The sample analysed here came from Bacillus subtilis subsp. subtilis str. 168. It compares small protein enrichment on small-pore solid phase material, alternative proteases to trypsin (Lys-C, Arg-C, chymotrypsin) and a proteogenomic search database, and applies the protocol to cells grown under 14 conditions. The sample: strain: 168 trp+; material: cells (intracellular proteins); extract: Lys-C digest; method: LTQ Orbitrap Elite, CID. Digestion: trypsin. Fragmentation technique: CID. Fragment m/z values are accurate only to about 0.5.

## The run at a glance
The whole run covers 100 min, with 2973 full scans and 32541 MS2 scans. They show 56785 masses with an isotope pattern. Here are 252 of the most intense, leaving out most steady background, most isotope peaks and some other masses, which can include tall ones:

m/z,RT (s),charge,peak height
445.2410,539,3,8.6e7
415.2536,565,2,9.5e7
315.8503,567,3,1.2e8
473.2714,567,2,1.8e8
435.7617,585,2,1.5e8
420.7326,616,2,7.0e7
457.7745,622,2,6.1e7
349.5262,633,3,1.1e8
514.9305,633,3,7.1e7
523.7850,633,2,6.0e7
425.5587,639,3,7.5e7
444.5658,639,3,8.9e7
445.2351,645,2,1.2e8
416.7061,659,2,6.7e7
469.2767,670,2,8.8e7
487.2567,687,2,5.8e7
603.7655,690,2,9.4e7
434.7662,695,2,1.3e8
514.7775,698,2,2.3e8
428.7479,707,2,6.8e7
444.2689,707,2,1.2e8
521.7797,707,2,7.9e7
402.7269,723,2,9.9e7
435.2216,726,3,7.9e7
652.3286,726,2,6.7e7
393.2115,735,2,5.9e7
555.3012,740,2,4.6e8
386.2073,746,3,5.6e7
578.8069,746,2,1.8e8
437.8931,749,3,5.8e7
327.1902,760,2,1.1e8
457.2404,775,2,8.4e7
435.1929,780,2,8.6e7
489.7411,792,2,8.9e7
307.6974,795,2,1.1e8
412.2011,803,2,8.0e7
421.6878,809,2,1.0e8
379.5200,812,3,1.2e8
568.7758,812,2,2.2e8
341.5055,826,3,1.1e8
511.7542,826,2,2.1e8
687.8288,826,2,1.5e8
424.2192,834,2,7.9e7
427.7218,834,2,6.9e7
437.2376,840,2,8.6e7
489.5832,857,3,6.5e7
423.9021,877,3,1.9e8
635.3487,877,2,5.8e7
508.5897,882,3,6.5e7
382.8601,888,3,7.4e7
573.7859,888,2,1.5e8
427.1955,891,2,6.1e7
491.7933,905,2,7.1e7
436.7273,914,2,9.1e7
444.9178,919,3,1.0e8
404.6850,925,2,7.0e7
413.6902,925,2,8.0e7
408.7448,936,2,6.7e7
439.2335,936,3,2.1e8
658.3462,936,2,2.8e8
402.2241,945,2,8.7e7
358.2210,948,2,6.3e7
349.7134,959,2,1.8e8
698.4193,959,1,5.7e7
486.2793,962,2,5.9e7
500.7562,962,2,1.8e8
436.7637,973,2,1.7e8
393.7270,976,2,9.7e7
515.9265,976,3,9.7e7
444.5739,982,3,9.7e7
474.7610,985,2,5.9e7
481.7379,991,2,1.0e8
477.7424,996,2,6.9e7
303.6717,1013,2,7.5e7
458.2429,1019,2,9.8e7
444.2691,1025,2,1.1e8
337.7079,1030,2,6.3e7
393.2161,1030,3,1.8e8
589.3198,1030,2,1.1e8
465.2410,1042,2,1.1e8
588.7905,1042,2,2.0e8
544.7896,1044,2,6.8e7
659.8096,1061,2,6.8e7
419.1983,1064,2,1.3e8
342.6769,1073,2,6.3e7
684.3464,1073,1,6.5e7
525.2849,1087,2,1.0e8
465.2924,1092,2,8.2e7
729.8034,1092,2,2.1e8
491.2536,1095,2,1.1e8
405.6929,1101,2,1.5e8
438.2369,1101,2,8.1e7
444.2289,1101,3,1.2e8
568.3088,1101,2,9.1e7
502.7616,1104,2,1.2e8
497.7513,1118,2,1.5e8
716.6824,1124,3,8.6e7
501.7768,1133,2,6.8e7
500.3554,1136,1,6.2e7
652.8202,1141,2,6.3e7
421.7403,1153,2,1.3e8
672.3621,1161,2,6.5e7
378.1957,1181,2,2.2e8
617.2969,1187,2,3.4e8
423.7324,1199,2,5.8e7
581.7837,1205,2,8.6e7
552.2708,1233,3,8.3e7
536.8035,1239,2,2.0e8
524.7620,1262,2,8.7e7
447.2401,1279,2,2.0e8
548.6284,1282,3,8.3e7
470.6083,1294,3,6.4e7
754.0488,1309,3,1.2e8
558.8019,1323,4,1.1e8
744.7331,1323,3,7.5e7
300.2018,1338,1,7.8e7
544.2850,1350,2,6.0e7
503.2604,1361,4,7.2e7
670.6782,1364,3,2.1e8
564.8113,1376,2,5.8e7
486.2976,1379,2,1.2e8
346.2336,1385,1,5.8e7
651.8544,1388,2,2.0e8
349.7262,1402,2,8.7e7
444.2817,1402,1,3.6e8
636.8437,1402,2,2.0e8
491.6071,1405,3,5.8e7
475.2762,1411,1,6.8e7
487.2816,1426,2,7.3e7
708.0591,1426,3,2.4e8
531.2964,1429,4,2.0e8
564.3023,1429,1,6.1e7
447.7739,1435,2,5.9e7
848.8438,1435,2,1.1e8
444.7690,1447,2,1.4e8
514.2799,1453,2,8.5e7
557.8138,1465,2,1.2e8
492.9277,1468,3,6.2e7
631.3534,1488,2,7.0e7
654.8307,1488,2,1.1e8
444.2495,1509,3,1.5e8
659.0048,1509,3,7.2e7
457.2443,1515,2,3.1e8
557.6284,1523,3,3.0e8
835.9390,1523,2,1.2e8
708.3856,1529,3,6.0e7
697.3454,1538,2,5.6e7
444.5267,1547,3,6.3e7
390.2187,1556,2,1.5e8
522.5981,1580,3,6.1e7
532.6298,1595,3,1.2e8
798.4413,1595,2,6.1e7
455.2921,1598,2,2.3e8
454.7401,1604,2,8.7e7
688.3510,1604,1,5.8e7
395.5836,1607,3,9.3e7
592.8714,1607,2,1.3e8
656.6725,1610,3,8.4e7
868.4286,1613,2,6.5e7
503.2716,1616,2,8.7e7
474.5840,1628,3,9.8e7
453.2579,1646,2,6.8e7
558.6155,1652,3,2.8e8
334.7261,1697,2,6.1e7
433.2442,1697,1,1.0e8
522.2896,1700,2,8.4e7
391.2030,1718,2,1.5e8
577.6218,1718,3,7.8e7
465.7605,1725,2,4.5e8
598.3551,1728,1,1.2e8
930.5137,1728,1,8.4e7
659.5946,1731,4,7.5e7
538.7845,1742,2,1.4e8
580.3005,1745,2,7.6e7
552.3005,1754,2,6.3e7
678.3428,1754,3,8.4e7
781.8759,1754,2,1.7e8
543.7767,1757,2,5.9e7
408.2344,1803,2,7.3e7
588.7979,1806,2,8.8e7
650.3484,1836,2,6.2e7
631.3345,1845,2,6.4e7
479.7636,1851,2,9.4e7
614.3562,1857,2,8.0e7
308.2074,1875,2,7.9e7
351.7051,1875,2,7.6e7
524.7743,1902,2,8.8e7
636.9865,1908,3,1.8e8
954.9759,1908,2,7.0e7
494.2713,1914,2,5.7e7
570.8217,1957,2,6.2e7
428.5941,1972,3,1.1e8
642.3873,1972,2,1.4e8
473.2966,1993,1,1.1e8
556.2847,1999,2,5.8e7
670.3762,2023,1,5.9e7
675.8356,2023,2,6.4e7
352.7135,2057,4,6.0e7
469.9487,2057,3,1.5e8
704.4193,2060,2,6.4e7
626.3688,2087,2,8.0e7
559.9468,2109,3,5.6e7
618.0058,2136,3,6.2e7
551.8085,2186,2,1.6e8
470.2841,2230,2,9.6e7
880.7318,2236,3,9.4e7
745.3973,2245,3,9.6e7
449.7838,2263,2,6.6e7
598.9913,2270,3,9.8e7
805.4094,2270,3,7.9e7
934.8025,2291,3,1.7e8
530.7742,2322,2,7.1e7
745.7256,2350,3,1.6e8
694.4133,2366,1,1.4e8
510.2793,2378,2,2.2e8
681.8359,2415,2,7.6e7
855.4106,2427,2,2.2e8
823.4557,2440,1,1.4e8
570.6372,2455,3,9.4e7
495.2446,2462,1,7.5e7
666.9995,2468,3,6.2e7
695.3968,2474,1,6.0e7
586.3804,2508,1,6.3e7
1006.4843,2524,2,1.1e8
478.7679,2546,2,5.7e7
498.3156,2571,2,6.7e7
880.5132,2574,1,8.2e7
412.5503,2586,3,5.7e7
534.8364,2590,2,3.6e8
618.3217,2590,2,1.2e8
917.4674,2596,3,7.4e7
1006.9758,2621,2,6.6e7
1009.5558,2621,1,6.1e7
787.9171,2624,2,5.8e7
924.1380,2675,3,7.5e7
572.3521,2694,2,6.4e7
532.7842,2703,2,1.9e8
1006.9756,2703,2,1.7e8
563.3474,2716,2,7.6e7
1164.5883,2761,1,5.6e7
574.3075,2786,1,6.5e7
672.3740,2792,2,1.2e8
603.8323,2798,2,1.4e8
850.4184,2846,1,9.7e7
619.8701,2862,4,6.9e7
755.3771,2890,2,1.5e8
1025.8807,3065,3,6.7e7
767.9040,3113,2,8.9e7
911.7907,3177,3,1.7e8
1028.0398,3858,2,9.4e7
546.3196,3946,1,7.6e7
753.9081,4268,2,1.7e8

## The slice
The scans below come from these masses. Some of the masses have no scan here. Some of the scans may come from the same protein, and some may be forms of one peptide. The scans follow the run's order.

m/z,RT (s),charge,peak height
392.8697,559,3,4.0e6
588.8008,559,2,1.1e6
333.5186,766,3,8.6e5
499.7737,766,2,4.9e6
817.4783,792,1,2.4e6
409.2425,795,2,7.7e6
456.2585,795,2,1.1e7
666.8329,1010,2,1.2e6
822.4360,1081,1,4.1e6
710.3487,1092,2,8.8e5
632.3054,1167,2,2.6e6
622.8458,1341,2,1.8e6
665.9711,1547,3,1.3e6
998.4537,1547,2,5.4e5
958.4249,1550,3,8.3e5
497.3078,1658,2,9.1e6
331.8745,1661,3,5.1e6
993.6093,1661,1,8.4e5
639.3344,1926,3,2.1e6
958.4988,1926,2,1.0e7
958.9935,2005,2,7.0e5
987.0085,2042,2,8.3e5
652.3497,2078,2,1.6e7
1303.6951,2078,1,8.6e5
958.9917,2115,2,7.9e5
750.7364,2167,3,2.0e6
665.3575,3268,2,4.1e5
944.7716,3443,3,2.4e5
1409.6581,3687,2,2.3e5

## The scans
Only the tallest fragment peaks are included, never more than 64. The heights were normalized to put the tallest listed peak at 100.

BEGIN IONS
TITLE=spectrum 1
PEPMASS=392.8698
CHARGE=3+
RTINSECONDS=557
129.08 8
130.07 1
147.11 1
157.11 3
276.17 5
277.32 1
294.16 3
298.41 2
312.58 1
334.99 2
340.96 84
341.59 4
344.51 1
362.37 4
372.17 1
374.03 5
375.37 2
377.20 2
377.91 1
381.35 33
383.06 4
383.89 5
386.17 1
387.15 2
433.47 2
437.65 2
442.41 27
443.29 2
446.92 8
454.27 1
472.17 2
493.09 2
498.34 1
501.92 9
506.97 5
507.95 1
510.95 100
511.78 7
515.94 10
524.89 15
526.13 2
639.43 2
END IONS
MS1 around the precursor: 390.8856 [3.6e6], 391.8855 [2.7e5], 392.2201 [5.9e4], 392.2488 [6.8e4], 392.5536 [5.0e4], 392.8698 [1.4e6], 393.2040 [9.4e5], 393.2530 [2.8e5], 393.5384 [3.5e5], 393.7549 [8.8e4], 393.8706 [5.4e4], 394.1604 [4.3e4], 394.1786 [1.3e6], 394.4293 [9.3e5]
Peak annotations: 362.37 y6++ | 442.41 y7++ | 510.95 y8++ | 340.96 y8+++ | 374.03 y9+++ | 157.11 b2 | 294.16 b3 | 515.94 b9++ | 501.92 y8-H2O++ | 276.17 b3-H2O | 129.08 a2 or y1-H2O
Proposed sequence: GVHC(cam)GLRYSK [0.99]
From: Arginine biosynthesis bifunctional protein ArgJ (argJ, P36843)

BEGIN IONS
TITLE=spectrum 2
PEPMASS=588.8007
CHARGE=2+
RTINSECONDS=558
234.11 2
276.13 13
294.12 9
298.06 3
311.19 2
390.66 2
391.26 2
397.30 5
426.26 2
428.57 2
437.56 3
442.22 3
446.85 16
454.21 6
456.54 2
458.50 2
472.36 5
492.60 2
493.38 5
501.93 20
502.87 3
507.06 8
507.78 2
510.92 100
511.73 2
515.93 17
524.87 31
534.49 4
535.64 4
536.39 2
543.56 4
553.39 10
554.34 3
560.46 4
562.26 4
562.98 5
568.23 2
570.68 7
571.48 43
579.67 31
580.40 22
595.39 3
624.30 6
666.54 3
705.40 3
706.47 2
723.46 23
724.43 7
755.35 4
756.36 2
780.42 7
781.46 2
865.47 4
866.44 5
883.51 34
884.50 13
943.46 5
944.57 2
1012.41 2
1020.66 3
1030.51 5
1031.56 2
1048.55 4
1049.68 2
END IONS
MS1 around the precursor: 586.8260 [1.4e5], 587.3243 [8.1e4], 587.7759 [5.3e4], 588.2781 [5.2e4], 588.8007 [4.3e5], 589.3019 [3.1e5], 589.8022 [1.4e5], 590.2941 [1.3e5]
The same neutral mass as scan 1, at another charge and at about the same time. Recurring here: scan 1's b3, b9++, y7++ and y8++.
Peak annotations: 397.30 y3 | 553.39 y4 | 666.54 y5 | 723.46 y6 | 883.51 y7 | 442.22 y7++ | 1020.66 y8 | 510.92 y8++ | 560.46 y9++ | 294.12 b3 | 454.21 b4 | 624.30 b6 | 780.42 b7 | 943.46 b8 | 1030.51 b9 | 515.93 b9++ | 705.40 y6-H2O | 865.47 y7-H2O | 866.44 y7-NH3 | 501.93 y8-H2O++ | 276.13 b3-H2O | 426.26 a4 | 579.67 precursor-H2O++ | 554.34 y4 iso1 | 724.43 y6 iso1 | 781.46 b7 iso1 | 884.50 y7 iso1 | 944.57 b8 iso1 | 1031.56 b9 iso1
Proposed sequence: GVHC(cam)GLRYSK [0.99]
From: Arginine biosynthesis bifunctional protein ArgJ (argJ, P36843)

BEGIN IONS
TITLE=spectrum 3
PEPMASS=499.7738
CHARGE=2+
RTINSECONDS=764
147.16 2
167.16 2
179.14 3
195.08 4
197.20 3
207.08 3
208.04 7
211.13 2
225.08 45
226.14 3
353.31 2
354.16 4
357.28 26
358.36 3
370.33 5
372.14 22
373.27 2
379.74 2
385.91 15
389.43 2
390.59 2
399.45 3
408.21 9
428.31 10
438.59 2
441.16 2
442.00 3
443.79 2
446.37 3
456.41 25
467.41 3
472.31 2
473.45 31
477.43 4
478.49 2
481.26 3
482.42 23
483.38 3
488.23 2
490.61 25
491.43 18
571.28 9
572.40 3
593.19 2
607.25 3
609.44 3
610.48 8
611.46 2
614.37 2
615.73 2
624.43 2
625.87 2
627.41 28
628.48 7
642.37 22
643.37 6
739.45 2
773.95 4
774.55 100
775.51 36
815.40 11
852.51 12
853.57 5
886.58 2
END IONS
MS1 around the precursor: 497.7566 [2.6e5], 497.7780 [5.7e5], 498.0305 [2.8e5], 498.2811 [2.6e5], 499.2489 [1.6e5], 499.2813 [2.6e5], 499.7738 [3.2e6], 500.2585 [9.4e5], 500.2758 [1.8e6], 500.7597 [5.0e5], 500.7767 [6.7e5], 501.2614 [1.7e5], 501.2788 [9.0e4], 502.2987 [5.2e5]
Peak annotations: 147.16 y1 | 357.28 y3 | 428.31 y4 | 627.41 y6 | 774.55 y7 | 456.41 y8++ | 225.08 b2 | 372.14 b3 | 571.28 b5 | 642.37 b6 | 852.51 b8 | 609.44 y6-H2O | 610.48 y6-NH3 | 207.08 b2-H2O | 354.16 b3-H2O | 624.43 b6-H2O | 197.20 a2 | 490.61 precursor-H2O++ | 358.36 y3 iso1 | 373.27 b3 iso1 | 572.40 b5 iso1 | 611.46 y6-NH3 iso1 | 628.48 y6 iso1 | 643.37 b6 iso1 | 775.51 y7 iso1 | 853.57 b8 iso1
Proposed sequence: SHFQAAPIK [0.99]
From: Arginine biosynthesis bifunctional protein ArgJ (argJ, P36843)

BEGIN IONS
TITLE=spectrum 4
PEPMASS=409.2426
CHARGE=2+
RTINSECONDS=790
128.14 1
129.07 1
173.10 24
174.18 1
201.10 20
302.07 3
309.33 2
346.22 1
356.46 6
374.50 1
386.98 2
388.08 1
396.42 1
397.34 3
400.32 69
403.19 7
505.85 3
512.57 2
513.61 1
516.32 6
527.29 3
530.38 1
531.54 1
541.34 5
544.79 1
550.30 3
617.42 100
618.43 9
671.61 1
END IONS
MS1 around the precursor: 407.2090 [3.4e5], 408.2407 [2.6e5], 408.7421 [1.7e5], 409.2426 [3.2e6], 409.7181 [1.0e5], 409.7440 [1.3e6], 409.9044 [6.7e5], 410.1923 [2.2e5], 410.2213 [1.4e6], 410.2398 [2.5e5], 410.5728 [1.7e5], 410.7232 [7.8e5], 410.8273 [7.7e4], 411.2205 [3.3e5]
Peak annotations: 403.19 y5 | 516.32 y6 | 617.42 y7 | 201.10 b2 | 302.07 b3 | 397.34 b4-H2O | 173.10 a2 | 400.32 precursor-H2O++ | 618.43 y7 iso1
Proposed sequence: TVTIGGAAK [0.99]
From: Arginine biosynthesis bifunctional protein ArgJ (argJ, P36843)

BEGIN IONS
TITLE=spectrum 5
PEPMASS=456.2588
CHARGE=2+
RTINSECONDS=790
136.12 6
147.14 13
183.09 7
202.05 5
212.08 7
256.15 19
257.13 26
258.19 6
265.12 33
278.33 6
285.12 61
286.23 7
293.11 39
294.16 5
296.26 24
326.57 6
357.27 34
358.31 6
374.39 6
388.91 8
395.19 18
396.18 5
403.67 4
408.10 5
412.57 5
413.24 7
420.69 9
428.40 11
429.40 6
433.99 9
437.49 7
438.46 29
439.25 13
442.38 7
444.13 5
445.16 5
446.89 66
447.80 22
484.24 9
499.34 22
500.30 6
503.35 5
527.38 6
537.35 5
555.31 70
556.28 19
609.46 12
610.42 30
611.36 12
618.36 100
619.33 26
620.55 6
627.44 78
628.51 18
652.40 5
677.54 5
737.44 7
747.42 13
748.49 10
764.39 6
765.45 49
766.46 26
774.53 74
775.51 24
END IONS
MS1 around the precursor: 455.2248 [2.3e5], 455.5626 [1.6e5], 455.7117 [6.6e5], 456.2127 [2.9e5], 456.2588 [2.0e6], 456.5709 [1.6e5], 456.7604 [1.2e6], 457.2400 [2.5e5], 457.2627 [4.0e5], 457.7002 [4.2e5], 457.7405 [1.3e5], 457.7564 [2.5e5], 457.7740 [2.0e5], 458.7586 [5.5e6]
Relative to scan 3, this peptide measures about 87.03 Da lighter. The peaks in common include scan 3's y1, y3, y4, y6 and y7. Shifted by that mass: scan 3's b3 to 285.12 (b2 here), b5 to 484.24 (b4 here), b6 to 555.31 (b5 here), b8 to 765.45 (b7 here).
Peak annotations: 147.14 y1 | 357.27 y3 | 428.40 y4 | 499.34 y5 | 627.44 y6 | 774.53 y7 | 285.12 b2 | 413.24 b3 | 484.24 b4 | 555.31 b5 | 652.40 b6 | 765.45 b7 | 610.42 y6-NH3 | 395.19 b3-H2O | 537.35 b5-H2O | 747.42 b7-H2O | 257.13 a2 | 737.44 a7 | 358.31 y3 iso1 | 500.30 y5 iso1 | 556.28 b5 iso1 | 611.36 y6-NH3 iso1 | 628.51 y6 iso1 | 766.46 b7 iso1 | 775.51 y7 iso1
Proposed sequence: HFQAAPIK [0.99]
From: Arginine biosynthesis bifunctional protein ArgJ (argJ, P36843)

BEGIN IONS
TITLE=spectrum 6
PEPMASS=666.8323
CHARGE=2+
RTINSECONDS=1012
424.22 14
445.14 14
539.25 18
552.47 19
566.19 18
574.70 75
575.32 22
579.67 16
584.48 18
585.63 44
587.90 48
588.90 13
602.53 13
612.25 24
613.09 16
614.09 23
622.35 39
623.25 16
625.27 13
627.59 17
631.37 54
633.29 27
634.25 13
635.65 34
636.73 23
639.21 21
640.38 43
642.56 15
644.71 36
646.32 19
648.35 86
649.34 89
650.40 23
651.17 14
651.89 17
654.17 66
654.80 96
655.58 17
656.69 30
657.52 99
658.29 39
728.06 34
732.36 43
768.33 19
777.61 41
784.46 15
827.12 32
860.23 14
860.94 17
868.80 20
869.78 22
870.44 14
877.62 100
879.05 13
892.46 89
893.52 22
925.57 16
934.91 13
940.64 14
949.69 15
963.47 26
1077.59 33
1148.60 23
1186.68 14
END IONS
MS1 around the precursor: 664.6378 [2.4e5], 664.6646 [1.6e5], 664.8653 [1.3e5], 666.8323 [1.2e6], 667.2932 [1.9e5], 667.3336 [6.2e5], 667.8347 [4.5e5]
Peak annotations: 631.37 y6 | 732.36 y7 | 892.46 y8 | 963.47 y9 | 1077.59 y10 | 539.25 y10++ | 1148.60 y11 | 1186.68 b12 | 424.22 b5-NH3 | 870.44 b9-H2O | 657.52 precursor-H2O++ | 893.52 y8 iso1
Proposed sequence: AIANAC(cam)TGEQGLK [0.99]
From: Arginine biosynthesis bifunctional protein ArgJ (argJ, P36843)

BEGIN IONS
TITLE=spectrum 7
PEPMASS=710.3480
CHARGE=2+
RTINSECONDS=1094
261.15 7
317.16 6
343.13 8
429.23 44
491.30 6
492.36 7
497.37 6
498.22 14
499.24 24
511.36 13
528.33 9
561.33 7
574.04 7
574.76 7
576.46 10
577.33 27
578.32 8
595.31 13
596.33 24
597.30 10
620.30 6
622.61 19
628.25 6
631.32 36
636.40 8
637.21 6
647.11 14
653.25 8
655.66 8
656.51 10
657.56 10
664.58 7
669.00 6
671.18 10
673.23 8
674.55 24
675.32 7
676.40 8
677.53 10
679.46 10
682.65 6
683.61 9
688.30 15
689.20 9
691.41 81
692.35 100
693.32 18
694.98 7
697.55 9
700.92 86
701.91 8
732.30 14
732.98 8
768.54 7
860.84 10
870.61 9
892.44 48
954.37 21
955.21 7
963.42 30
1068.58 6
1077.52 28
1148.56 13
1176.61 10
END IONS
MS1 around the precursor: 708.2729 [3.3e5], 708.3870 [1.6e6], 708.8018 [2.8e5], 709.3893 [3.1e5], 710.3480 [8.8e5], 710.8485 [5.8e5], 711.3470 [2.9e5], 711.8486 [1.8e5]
Relative to scan 6, this peptide measures about 87.03 Da heavier. The peaks in common include scan 6's y6, y7, y8, y9, y10 and y11.
Peak annotations: 317.16 y3 | 631.32 y6 | 732.30 y7 | 892.44 y8 | 963.42 y9 | 1077.52 y10 | 1148.56 y11 | 574.76 y11++ | 343.13 b4 | 528.33 b6 | 688.30 b7 | 511.36 b6-NH3 | 671.18 b7-NH3 | 429.23 a5 | 700.92 precursor-H2O++
Proposed sequence: SAIANAC(cam)TGEQGLK [0.99]
From: Arginine biosynthesis bifunctional protein ArgJ (argJ, P36843)

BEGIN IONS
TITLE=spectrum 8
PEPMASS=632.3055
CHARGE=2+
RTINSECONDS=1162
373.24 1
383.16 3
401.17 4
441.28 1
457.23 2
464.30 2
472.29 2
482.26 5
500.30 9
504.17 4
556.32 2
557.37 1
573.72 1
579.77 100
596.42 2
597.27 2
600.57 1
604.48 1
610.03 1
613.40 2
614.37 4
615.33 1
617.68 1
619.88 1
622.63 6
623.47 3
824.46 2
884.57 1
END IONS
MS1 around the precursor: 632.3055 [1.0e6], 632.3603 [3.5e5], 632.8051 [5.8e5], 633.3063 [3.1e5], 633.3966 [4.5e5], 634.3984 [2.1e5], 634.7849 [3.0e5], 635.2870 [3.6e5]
Peak annotations: none
Proposed sequence: no reliable match

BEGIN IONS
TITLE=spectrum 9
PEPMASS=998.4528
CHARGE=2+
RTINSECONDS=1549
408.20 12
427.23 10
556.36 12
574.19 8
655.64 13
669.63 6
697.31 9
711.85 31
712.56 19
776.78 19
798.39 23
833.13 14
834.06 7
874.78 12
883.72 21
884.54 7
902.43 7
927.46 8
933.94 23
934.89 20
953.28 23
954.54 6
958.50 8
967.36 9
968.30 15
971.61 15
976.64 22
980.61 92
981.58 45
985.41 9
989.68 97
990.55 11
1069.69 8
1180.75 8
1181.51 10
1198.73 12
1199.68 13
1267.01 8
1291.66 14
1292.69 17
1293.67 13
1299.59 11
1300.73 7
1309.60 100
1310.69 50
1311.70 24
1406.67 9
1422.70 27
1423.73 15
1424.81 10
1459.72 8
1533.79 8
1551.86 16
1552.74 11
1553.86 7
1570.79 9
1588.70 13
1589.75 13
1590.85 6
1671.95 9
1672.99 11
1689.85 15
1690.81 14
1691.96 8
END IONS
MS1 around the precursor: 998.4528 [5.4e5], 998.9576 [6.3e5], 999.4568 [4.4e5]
Peak annotations: 408.20 y3 | 697.31 y5 | 798.39 y6 | 927.46 y7 | 1309.60 y10 | 655.64 y10++ | 1422.70 y11 | 711.85 y11++ | 1551.86 y12 | 833.13 y13++ | 883.72 y14++ | 933.94 y15++ | 574.19 b5 | 1069.69 b9 | 1198.73 b10 | 1299.59 b11 | 1459.72 b12 | 1588.70 b13 | 1689.85 b14 | 1533.79 y12-H2O | 427.23 b4-H2O | 556.36 b5-H2O | 1180.75 b10-H2O | 1570.79 b13-H2O | 989.68 precursor-H2O++ | 1300.73 b11 iso1 | 1310.69 y10 iso1 | 1423.73 y11 iso1 | 1552.74 y12 iso1 | 1589.75 b13 iso1 | 1690.81 b14 iso1
Proposed sequence: ETTIEIPREETC(cam)ETC(cam)K [0.99]
From: Chaperone protein DnaJ (dnaJ, P17631)

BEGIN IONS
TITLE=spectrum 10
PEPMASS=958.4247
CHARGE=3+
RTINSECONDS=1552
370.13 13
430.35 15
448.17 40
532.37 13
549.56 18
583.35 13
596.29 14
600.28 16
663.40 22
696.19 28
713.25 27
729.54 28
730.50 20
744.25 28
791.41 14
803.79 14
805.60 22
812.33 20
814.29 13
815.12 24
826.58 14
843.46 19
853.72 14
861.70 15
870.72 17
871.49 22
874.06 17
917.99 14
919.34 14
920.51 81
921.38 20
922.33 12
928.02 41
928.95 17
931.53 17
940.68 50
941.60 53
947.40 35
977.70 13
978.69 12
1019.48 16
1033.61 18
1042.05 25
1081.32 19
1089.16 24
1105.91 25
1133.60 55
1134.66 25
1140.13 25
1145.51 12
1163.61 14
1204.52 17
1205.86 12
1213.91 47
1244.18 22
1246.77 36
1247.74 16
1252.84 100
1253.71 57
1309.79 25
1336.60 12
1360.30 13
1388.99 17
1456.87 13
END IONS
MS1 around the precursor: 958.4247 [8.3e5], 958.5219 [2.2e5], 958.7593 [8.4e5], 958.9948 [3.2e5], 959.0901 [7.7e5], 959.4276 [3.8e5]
Peak annotations: 448.17 y4 | 663.40 y6 | 791.41 y7 | 920.51 y8 | 1019.48 y9 | 1133.60 y10 | 1246.77 y11 | 1089.16 y20++ | 1252.84 y23++ | 1309.79 y24++ | 1360.30 y25++ | 1388.99 y26++ | 370.13 b4 | 596.29 b6 | 814.29 b16++ | 928.02 b18++ | 977.70 b19++ | 1042.05 b20++ | 1105.91 b21++ | 1213.91 b23++ | 1204.52 y22++ or b23-H2O++ | 921.38 y8 iso1 | 1134.66 y10 iso1 | 1247.74 y11 iso1
Proposed sequence: PGTNPETC(cam)SHC(cam)GGSGQLNVEQNTPFGK [0.99]
From: Chaperone protein DnaJ (dnaJ, P17631)

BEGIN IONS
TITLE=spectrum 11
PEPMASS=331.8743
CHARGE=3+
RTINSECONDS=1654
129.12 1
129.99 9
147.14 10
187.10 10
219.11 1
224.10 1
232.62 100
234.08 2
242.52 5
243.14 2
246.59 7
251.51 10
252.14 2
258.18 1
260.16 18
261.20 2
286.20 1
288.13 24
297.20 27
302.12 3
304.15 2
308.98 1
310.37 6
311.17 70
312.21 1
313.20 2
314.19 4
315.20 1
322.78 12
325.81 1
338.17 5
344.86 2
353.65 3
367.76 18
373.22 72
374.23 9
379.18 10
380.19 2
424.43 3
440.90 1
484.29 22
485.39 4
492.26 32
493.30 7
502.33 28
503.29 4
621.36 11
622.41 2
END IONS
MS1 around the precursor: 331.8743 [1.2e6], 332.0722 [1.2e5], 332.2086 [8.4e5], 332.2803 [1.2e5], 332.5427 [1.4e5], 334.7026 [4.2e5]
Peak annotations: 147.14 y1 | 260.16 y2 | 373.22 y3 | 187.10 y3++ | 502.33 y4 | 251.51 y4++ | 379.18 b4 | 492.26 b5 | 246.59 b5++ | 621.36 b6 | 311.17 b6++ | 367.76 b7++ | 424.43 b8++ | 129.99 y1-NH3 | 484.29 y4-H2O | 302.12 b6-H2O++ | 374.23 y3 iso1 | 380.19 b4 iso1 | 485.39 y4-H2O iso1 | 493.30 b5 iso1 | 503.29 y4 iso1 | 622.41 b6 iso1
Proposed sequence: IHAGIELLK [0.99]
From: Arginine biosynthesis bifunctional protein ArgJ (argJ, P36843)

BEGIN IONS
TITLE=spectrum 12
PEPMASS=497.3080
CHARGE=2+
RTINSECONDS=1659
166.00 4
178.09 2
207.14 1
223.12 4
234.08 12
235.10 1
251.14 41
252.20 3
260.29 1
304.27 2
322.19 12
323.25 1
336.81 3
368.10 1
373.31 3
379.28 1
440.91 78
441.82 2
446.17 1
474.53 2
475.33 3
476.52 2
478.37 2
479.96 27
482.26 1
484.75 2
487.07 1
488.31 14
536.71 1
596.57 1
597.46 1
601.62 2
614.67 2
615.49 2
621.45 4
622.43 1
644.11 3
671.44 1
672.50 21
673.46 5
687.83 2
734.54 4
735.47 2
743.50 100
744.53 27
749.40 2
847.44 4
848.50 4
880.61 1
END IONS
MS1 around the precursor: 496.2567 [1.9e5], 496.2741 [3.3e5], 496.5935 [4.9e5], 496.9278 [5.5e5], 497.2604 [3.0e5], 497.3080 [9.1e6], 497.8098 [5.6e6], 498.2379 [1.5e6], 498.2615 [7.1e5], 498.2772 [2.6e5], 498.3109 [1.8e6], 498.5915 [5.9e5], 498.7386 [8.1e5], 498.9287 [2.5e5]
Peak annotations: 373.31 y3 | 672.50 y6 | 336.81 y6++ | 743.50 y7 | 440.91 y8++ | 251.14 b2 | 322.19 b3 | 621.45 b6 | 734.54 b7 | 847.44 b8 | 234.08 b2-NH3 | 475.33 b5-NH3 | 223.12 a2 | 488.31 precursor-H2O++ | 622.43 b6 iso1 | 673.46 y6 iso1 | 735.47 b7 iso1 | 744.53 y7 iso1
Proposed sequence: IHAGIELLK [0.99]
From: Arginine biosynthesis bifunctional protein ArgJ (argJ, P36843)

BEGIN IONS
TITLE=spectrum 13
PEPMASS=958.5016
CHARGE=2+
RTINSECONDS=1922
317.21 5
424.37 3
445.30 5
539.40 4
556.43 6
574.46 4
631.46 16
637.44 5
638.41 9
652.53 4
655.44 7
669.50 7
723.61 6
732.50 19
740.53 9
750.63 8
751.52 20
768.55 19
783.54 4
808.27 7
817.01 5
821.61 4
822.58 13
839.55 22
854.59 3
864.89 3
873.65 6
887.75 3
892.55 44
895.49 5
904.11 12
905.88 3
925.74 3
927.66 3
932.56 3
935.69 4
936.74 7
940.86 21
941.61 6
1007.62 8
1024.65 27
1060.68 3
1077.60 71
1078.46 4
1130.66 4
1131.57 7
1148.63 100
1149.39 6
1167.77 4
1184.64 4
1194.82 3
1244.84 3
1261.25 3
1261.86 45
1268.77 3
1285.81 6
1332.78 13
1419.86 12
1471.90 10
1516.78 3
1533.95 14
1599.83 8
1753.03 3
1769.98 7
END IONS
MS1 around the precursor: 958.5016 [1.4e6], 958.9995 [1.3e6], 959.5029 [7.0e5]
Against scan 7, this peptide measures about 496.31 Da heavier. The peaks in common include that scan's y3, y6, y7, y8, y10 and y11. Moved by the same mass: that scan's b4 to 839.55 (b9 here), b6 to 1024.65 (b11 here), b7 to 1184.64 (b12 here).
Peak annotations: 317.21 y3 | 445.30 y4 | 574.46 y5 | 631.46 y6 | 732.50 y7 | 892.55 y8 | 1077.60 y10 | 539.40 y10++ | 1148.63 y11 | 1261.86 y12 | 1332.78 y13 | 1419.86 y14 | 1533.95 y15 | 817.01 y16++ | 873.65 y17++ | 655.44 b7 | 768.55 b8 | 839.55 b9 | 1024.65 b11 | 1184.64 b12 | 1285.81 b13 | 1471.90 b15 | 1599.83 b16 | 1769.98 b18 | 1130.66 y11-H2O | 1131.57 y11-NH3 | 1516.78 y15-NH3 | 637.44 b7-H2O | 638.41 b7-NH3 | 750.63 b8-H2O | 751.52 b8-NH3 | 821.61 b9-H2O | 822.58 b9-NH3 | 935.69 b10-H2O | 936.74 b10-NH3 | 1007.62 b11-NH3 | 1167.77 b12-NH3 | 1268.77 b13-NH3 | 1753.03 b18-NH3 | 740.53 a8 | 925.74 a10 | 1078.46 y10 iso1
Proposed sequence: AVIVNSAIANAC(cam)TGEQGLK [0.99]
From: Arginine biosynthesis bifunctional protein ArgJ (argJ, P36843)

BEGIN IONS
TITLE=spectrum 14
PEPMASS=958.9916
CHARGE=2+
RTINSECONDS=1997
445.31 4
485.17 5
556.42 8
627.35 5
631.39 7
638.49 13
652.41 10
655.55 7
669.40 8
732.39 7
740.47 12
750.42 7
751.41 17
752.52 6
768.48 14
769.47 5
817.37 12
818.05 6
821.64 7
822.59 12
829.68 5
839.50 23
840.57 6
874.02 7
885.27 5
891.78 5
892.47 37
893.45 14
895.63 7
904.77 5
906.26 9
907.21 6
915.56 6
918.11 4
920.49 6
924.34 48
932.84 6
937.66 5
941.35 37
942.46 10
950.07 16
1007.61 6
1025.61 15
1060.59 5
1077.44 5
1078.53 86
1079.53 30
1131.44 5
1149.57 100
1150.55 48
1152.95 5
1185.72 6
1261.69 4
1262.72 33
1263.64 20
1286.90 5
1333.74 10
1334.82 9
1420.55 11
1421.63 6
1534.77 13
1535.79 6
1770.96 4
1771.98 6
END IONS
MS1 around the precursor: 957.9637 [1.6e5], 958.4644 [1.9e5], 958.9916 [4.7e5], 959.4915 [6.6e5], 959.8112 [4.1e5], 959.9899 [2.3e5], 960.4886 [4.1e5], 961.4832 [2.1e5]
Against scan 13, this peptide measures about 0.98 Da heavier. The peaks in common include that scan's b8, b9, y4, y6, y7, y8, y16++ and y17++.
Peak annotations: 445.31 y4 | 631.39 y6 | 732.39 y7 | 892.47 y8 | 1078.53 y10 | 1149.57 y11 | 1262.72 y12 | 1333.74 y13 | 1420.55 y14 | 1534.77 y15 | 817.37 y16++ | 874.02 y17++ | 655.55 b7 | 768.48 b8 | 839.50 b9 | 1025.61 b11 | 1185.72 b12 | 1770.96 b18 | 1060.59 y10-H2O | 638.49 b7-NH3 | 750.42 b8-H2O | 751.41 b8-NH3 | 821.64 b9-H2O | 822.59 b9-NH3 | 937.66 b10-NH3 | 1007.61 b11-H2O | 556.42 a6 | 627.35 a7 | 740.47 a8 | 950.07 precursor-H2O++ | 752.52 b8-NH3 iso1 | 769.47 b8 iso1 | 840.57 b9 iso1 | 893.45 y8 iso1 | 1079.53 y10 iso1 | 1150.55 y11 iso1 | 1263.64 y12 iso1 | 1334.82 y13 iso1 | 1421.63 y14 iso1 | 1535.79 y15 iso1 | 1771.98 b18 iso1
Proposed sequence: AVIVNSAIAN(deam)AC(cam)TGEQGLK [0.98]
From: Arginine biosynthesis bifunctional protein ArgJ (argJ, P36843)

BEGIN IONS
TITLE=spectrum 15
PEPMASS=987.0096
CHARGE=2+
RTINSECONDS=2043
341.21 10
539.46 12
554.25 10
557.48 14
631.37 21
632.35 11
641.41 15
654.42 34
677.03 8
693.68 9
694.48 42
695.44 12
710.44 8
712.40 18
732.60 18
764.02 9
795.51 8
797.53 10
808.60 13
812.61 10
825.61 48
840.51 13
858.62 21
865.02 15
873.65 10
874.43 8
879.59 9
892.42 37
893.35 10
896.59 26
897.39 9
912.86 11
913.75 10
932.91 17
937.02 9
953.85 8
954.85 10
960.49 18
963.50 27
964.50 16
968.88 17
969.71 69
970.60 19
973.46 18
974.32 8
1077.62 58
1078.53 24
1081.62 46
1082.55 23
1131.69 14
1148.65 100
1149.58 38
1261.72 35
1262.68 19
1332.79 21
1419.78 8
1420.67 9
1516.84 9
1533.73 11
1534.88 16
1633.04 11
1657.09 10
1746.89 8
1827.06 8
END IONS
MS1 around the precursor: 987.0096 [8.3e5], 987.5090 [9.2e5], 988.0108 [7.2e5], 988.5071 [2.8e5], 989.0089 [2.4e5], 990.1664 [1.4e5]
Relative to scan 13, this peptide measures about 57.02 Da heavier. Shared peaks include scan 13's y10, y10++, y11, y12, y13, y14, y15 and y17++. Moved by the same mass: scan 13's b7 to 712.40, b8 to 825.61, b9 to 896.59, b11 to 1081.62.
Peak annotations: 631.37 y6 | 732.60 y7 | 892.42 y8 | 963.50 y9 | 1077.62 y10 | 539.46 y10++ | 1148.65 y11 | 1261.72 y12 | 1332.79 y13 | 1419.78 y14 | 710.44 y14++ | 1533.73 y15 | 873.65 y17++ | 341.21 b3 | 641.41 b6 | 712.40 b7 | 825.61 b8 | 896.59 b9 | 1081.62 b11 | 1516.84 y15-NH3 | 694.48 b7-H2O | 808.60 b8-NH3 | 879.59 b9-NH3 | 797.53 a8 | 1827.06 b18 or y18-H2O | 893.35 y8 iso1 | 964.50 y9 iso1 | 1078.53 y10 iso1 | 1082.55 b11 iso1 | 1149.58 y11 iso1 | 1262.68 y12 iso1
Proposed sequence: (cam)-AVIVNSAIANAC(cam)TGEQGLK [0.70] or another sequence or form [0.30]
From: Arginine biosynthesis bifunctional protein ArgJ (argJ, P36843), if the peptide is right

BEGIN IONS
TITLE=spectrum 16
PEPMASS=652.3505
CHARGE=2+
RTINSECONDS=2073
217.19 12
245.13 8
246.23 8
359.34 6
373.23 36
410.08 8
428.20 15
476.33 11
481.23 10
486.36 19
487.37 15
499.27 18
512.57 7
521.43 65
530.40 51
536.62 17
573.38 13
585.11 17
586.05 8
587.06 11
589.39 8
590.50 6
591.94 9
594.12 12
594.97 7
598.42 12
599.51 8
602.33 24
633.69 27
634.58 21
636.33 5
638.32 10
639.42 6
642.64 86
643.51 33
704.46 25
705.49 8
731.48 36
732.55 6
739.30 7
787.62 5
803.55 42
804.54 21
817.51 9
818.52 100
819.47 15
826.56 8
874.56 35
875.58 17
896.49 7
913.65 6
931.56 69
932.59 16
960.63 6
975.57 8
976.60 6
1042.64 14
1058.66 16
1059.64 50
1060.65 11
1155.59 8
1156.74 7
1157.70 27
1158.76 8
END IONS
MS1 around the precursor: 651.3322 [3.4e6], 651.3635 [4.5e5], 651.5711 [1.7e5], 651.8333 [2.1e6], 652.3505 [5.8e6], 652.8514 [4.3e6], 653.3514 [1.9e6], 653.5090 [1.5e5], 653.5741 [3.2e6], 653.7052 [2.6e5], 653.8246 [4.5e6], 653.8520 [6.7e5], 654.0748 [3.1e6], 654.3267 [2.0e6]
Peak annotations: 246.23 y2 | 359.34 y3 | 487.37 y4 | 602.33 y5 | 731.48 y6 | 818.52 y7 | 410.08 y7++ | 931.56 y8 | 1059.64 y9 | 530.40 y9++ | 587.06 y10++ | 245.13 b2 | 373.23 b3 | 486.36 b4 | 573.38 b5 | 817.51 b7 | 1058.66 b9 | 1157.70 b10 | 913.65 y8-H2O | 1042.64 y9-NH3 | 217.19 a2 | 732.55 y6 iso1 | 819.47 y7 iso1 | 932.59 y8 iso1 | 1060.65 y9 iso1 | 1158.76 b10 iso1
Proposed sequence: MIQLSEDQIVK [0.99]
From: Arginine biosynthesis bifunctional protein ArgJ (argJ, P36843)

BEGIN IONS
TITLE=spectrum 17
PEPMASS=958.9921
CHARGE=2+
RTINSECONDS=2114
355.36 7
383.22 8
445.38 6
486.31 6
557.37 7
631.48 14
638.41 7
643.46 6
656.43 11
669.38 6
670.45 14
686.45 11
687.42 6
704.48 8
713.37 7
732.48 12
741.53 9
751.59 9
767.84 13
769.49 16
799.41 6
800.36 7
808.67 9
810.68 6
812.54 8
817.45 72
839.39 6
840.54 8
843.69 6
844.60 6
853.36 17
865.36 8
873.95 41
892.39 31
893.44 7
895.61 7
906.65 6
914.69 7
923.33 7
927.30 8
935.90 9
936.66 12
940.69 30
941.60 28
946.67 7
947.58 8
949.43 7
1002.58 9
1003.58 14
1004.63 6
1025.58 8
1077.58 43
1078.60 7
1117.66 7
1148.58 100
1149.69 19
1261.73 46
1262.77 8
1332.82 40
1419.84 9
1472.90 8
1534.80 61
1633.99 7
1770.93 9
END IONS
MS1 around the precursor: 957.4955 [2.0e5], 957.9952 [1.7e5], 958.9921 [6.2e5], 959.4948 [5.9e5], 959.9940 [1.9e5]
Same precursor as scan 14, but 2 min later. A modification may sit on another residue here, which would move the fragments between the two sites. Shared peaks include scan 14's b18, y4, y6, y7, y8, y15, y16++ and y17++.
Peak annotations: 445.38 y4 | 631.48 y6 | 732.48 y7 | 892.39 y8 | 1077.58 y10 | 1148.58 y11 | 1261.73 y12 | 1332.82 y13 | 1419.84 y14 | 1534.80 y15 | 767.84 y15++ | 1633.99 y16 | 817.45 y16++ | 873.95 y17++ | 383.22 b4 | 656.43 b7 | 769.49 b8 | 840.54 b9 | 1025.58 b11 | 1472.90 b15 | 1770.93 b18 | 808.67 y16-H2O++ | 914.69 y18-H2O++ | 638.41 b7-H2O | 751.59 b8-H2O | 936.66 b10-H2O | 355.36 a4 | 741.53 a8 | 812.54 a9 | 893.44 y8 iso1 | 1078.60 y10 iso1 | 1149.69 y11 iso1 | 1262.77 y12 iso1
Proposed sequence: AVIVN(deam)SAIANAC(cam)TGEQGLK [0.98]
From: Arginine biosynthesis bifunctional protein ArgJ (argJ, P36843)

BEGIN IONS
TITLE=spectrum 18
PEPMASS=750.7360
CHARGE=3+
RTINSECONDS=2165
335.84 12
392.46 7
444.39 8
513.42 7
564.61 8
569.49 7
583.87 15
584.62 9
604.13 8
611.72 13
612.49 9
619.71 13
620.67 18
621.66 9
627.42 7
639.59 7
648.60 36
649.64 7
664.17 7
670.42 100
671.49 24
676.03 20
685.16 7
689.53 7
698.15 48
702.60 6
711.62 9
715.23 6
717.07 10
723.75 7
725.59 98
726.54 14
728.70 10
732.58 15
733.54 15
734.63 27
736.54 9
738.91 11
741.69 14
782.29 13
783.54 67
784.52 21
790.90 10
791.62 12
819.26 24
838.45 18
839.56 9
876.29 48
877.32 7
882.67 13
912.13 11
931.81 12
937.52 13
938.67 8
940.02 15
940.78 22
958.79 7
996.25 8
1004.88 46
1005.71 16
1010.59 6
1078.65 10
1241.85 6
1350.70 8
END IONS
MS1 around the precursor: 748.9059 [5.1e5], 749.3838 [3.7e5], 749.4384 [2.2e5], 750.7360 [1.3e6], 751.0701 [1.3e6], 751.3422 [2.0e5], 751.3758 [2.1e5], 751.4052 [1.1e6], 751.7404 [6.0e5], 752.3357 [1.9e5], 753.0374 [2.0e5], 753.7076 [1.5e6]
Peak annotations: 444.39 y4 | 670.42 y6 | 335.84 y6++ | 783.54 y7 | 392.46 y7++ | 882.67 y8 | 1010.59 y9 | 583.87 y10++ | 648.60 y11++ | 698.15 y12++ | 819.26 y14++ | 876.29 y15++ | 940.02 y16++ | 627.42 y16+++ | 1004.88 y17++ | 620.67 b10++ | 685.16 b11++ | 734.63 b12++ | 790.90 b13++ | 639.59 y11-H2O++ | 838.45 b7-H2O | 937.52 b8-H2O | 1350.70 b11-H2O | 676.03 b11-H2O++ | 725.59 b12-H2O++ | 671.49 y6 iso1 | 784.52 y7 iso1 | 938.67 b8-H2O iso1
Proposed sequence: ELEQNEIVERQVLPETPVK [0.99]
From: HTH-type transcriptional regulator YodB (yodB, O34844)

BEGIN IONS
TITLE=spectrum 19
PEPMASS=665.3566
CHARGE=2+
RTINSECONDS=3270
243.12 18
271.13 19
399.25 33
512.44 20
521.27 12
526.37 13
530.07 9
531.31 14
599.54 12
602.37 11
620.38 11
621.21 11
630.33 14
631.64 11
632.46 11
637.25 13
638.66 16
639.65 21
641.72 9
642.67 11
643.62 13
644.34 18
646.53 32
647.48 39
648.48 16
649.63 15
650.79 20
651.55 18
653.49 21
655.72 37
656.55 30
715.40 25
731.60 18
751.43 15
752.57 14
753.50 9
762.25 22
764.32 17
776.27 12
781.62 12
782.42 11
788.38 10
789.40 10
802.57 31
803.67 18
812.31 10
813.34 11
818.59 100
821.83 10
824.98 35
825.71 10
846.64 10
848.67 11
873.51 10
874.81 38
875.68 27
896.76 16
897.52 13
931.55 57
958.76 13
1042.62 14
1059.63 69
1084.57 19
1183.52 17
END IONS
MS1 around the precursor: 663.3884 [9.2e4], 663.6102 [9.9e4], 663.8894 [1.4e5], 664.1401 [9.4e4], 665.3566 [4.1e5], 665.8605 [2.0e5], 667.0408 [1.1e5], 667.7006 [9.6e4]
Compared with scan 16, this peptide measures about 26.01 Da heavier. The peaks in common include that scan's y5, y7, y8 and y9. Shifted by that mass: that scan's b2 to 271.13, b3 to 399.25, b4 to 512.44, b9 to 1084.57, b10 to 1183.52.
Peak annotations: 602.37 y5 | 818.59 y7 | 931.55 y8 | 1059.63 y9 | 271.13 b2 | 399.25 b3 | 512.44 b4 | 1084.57 b9 | 1183.52 b10 | 1042.62 y9-NH3 | 243.12 a2
Proposed sequence: (+26)-MIQLSEDQIVK [0.75] or another sequence or form [0.25]
From: Arginine biosynthesis bifunctional protein ArgJ (argJ, P36843), if the peptide is right

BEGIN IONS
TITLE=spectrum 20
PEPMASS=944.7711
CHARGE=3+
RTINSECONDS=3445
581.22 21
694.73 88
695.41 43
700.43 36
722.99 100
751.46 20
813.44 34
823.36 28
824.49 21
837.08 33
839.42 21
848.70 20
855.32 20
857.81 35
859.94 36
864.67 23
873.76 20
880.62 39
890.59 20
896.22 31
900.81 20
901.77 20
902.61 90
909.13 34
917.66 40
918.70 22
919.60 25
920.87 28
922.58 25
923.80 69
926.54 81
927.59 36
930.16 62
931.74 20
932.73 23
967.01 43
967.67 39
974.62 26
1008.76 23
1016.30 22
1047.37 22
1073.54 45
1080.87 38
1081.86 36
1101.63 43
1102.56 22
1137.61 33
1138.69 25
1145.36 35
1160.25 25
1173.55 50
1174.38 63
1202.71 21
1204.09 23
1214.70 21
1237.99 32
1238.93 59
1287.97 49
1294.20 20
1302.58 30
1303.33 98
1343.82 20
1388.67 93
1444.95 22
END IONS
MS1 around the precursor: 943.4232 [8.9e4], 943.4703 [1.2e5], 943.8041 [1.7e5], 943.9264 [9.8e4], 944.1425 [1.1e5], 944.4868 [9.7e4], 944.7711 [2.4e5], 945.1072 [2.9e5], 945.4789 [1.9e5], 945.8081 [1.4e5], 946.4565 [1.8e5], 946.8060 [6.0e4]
Peak annotations: 919.60 y7 | 1047.37 y8 | 1388.67 y11 | 751.46 y12++ | 837.08 y14++ | 880.62 y15++ | 930.16 y16++ | 1302.58 y22++ | 974.62 b8 | 1073.54 b9 | 722.99 b13++ | 1343.82 b23++
Proposed sequence: DIIREFAEVSGNLPDEQEM(ox)SFFDK [0.90]
From: Chaperone protein DnaJ (dnaJ, P17631)

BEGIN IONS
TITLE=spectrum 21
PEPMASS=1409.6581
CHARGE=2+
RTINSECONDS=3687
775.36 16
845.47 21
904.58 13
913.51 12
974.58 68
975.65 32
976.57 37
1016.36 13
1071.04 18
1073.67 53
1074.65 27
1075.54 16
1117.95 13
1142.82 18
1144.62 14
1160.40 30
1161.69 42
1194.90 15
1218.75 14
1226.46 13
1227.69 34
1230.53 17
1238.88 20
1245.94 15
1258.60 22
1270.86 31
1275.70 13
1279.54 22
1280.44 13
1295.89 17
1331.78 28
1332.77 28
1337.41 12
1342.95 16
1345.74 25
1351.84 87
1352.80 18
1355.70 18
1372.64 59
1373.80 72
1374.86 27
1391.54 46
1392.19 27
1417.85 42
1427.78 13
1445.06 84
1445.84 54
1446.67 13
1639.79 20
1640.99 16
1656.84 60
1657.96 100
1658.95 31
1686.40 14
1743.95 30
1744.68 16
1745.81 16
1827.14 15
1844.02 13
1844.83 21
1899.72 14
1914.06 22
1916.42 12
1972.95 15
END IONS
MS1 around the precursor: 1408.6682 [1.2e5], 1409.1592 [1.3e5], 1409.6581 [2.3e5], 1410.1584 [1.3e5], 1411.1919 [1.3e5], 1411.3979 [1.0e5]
Peak annotations: 1161.69 y9 | 1373.80 y11 | 1657.96 y14 | 1744.68 y15 | 1844.02 y16 | 1972.95 y17 | 1238.88 y21++ | 1351.84 y23++ | 845.47 b7 | 974.58 b8 | 1073.67 b9 | 1331.78 b12 | 1445.06 b13 | 1656.84 b15 | 1144.62 y9-NH3 | 1258.60 y10-H2O | 1355.70 y11-H2O | 1142.82 b10-H2O | 1427.78 b13-NH3 | 1639.79 y14-H2O or b15-NH3 | 975.65 b8 iso1 | 1074.65 b9 iso1 | 1332.77 b12 iso1 | 1374.86 y11 iso1 | 1658.95 y14 iso1 | 1745.81 y15 iso1
Proposed sequence: DIIREFAEVSGNLPDEQ(deam)EMSFFDK with an M+1 precursor [0.55] or DIIREFAEVSGNLPDEQEMSFFDK with an M+2 precursor [0.25] or DIIREFAEVSGN(deam)LPDEQEMSFFDK with an M+1 precursor [0.10]
The extra dalton could be deamidation or an isotope peak.
From: Chaperone protein DnaJ (dnaJ, P17631)

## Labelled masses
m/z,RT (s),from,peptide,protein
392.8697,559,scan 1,GVHC(cam)GLRYSK,argJ
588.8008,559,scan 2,GVHC(cam)GLRYSK,argJ
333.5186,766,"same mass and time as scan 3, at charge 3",SHFQAAPIK,argJ
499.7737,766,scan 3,SHFQAAPIK,argJ
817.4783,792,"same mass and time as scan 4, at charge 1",TVTIGGAAK,argJ
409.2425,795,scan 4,TVTIGGAAK,argJ
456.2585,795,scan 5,HFQAAPIK,argJ
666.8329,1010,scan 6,AIANAC(cam)TGEQGLK,argJ
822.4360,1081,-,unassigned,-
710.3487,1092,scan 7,SAIANAC(cam)TGEQGLK,argJ
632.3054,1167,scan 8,unassigned,-
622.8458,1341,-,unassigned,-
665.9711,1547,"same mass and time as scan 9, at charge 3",ETTIEIPREETC(cam)ETC(cam)K,dnaJ
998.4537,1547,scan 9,ETTIEIPREETC(cam)ETC(cam)K,dnaJ
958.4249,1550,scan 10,PGTNPETC(cam)SHC(cam)GGSGQLNVEQNTPFGK,dnaJ
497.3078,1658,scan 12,IHAGIELLK,argJ
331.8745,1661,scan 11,IHAGIELLK,argJ
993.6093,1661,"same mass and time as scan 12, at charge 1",IHAGIELLK,argJ
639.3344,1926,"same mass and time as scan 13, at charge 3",AVIVNSAIANAC(cam)TGEQGLK,argJ
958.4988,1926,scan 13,AVIVNSAIANAC(cam)TGEQGLK,argJ
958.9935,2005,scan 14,AVIVNSAIAN(deam)AC(cam)TGEQGLK,argJ
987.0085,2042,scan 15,(cam)-AVIVNSAIANAC(cam)TGEQGLK (uncertain),"argJ, if the peptide is right"
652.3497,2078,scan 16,MIQLSEDQIVK,argJ
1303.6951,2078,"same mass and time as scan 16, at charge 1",MIQLSEDQIVK,argJ
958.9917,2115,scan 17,AVIVN(deam)SAIANAC(cam)TGEQGLK,argJ
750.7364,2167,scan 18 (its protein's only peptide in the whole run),ELEQNEIVERQVLPETPVK,yodB (rests on one peptide)
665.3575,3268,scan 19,(+26)-MIQLSEDQIVK (uncertain),"argJ, if the peptide is right"
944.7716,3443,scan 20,DIIREFAEVSGNLPDEQEM(ox)SFFDK,dnaJ
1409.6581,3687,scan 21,DIIREFAEVSGNLPDEQ(deam)EMSFFDK with an M+1 precursor (uncertain),dnaJ

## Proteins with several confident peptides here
- Scans 1, 2, 3, 4, 5, 6, 7, 11, 12, 13, 14, 16 and 17: 9 peptides of Arginine biosynthesis bifunctional protein ArgJ (argJ, P36843). These scans cover residues 1-11, 26-35, 56-64, 78-96, 133-141 and 174-182 of its 406 residues. Scans 15 and 19 may belong here too.
- Scans 9, 10, 20 and 21: 3 peptides of Chaperone protein DnaJ (dnaJ, P17631). These scans cover residues 134-149, 155-181 and 344-367 of its 375 residues.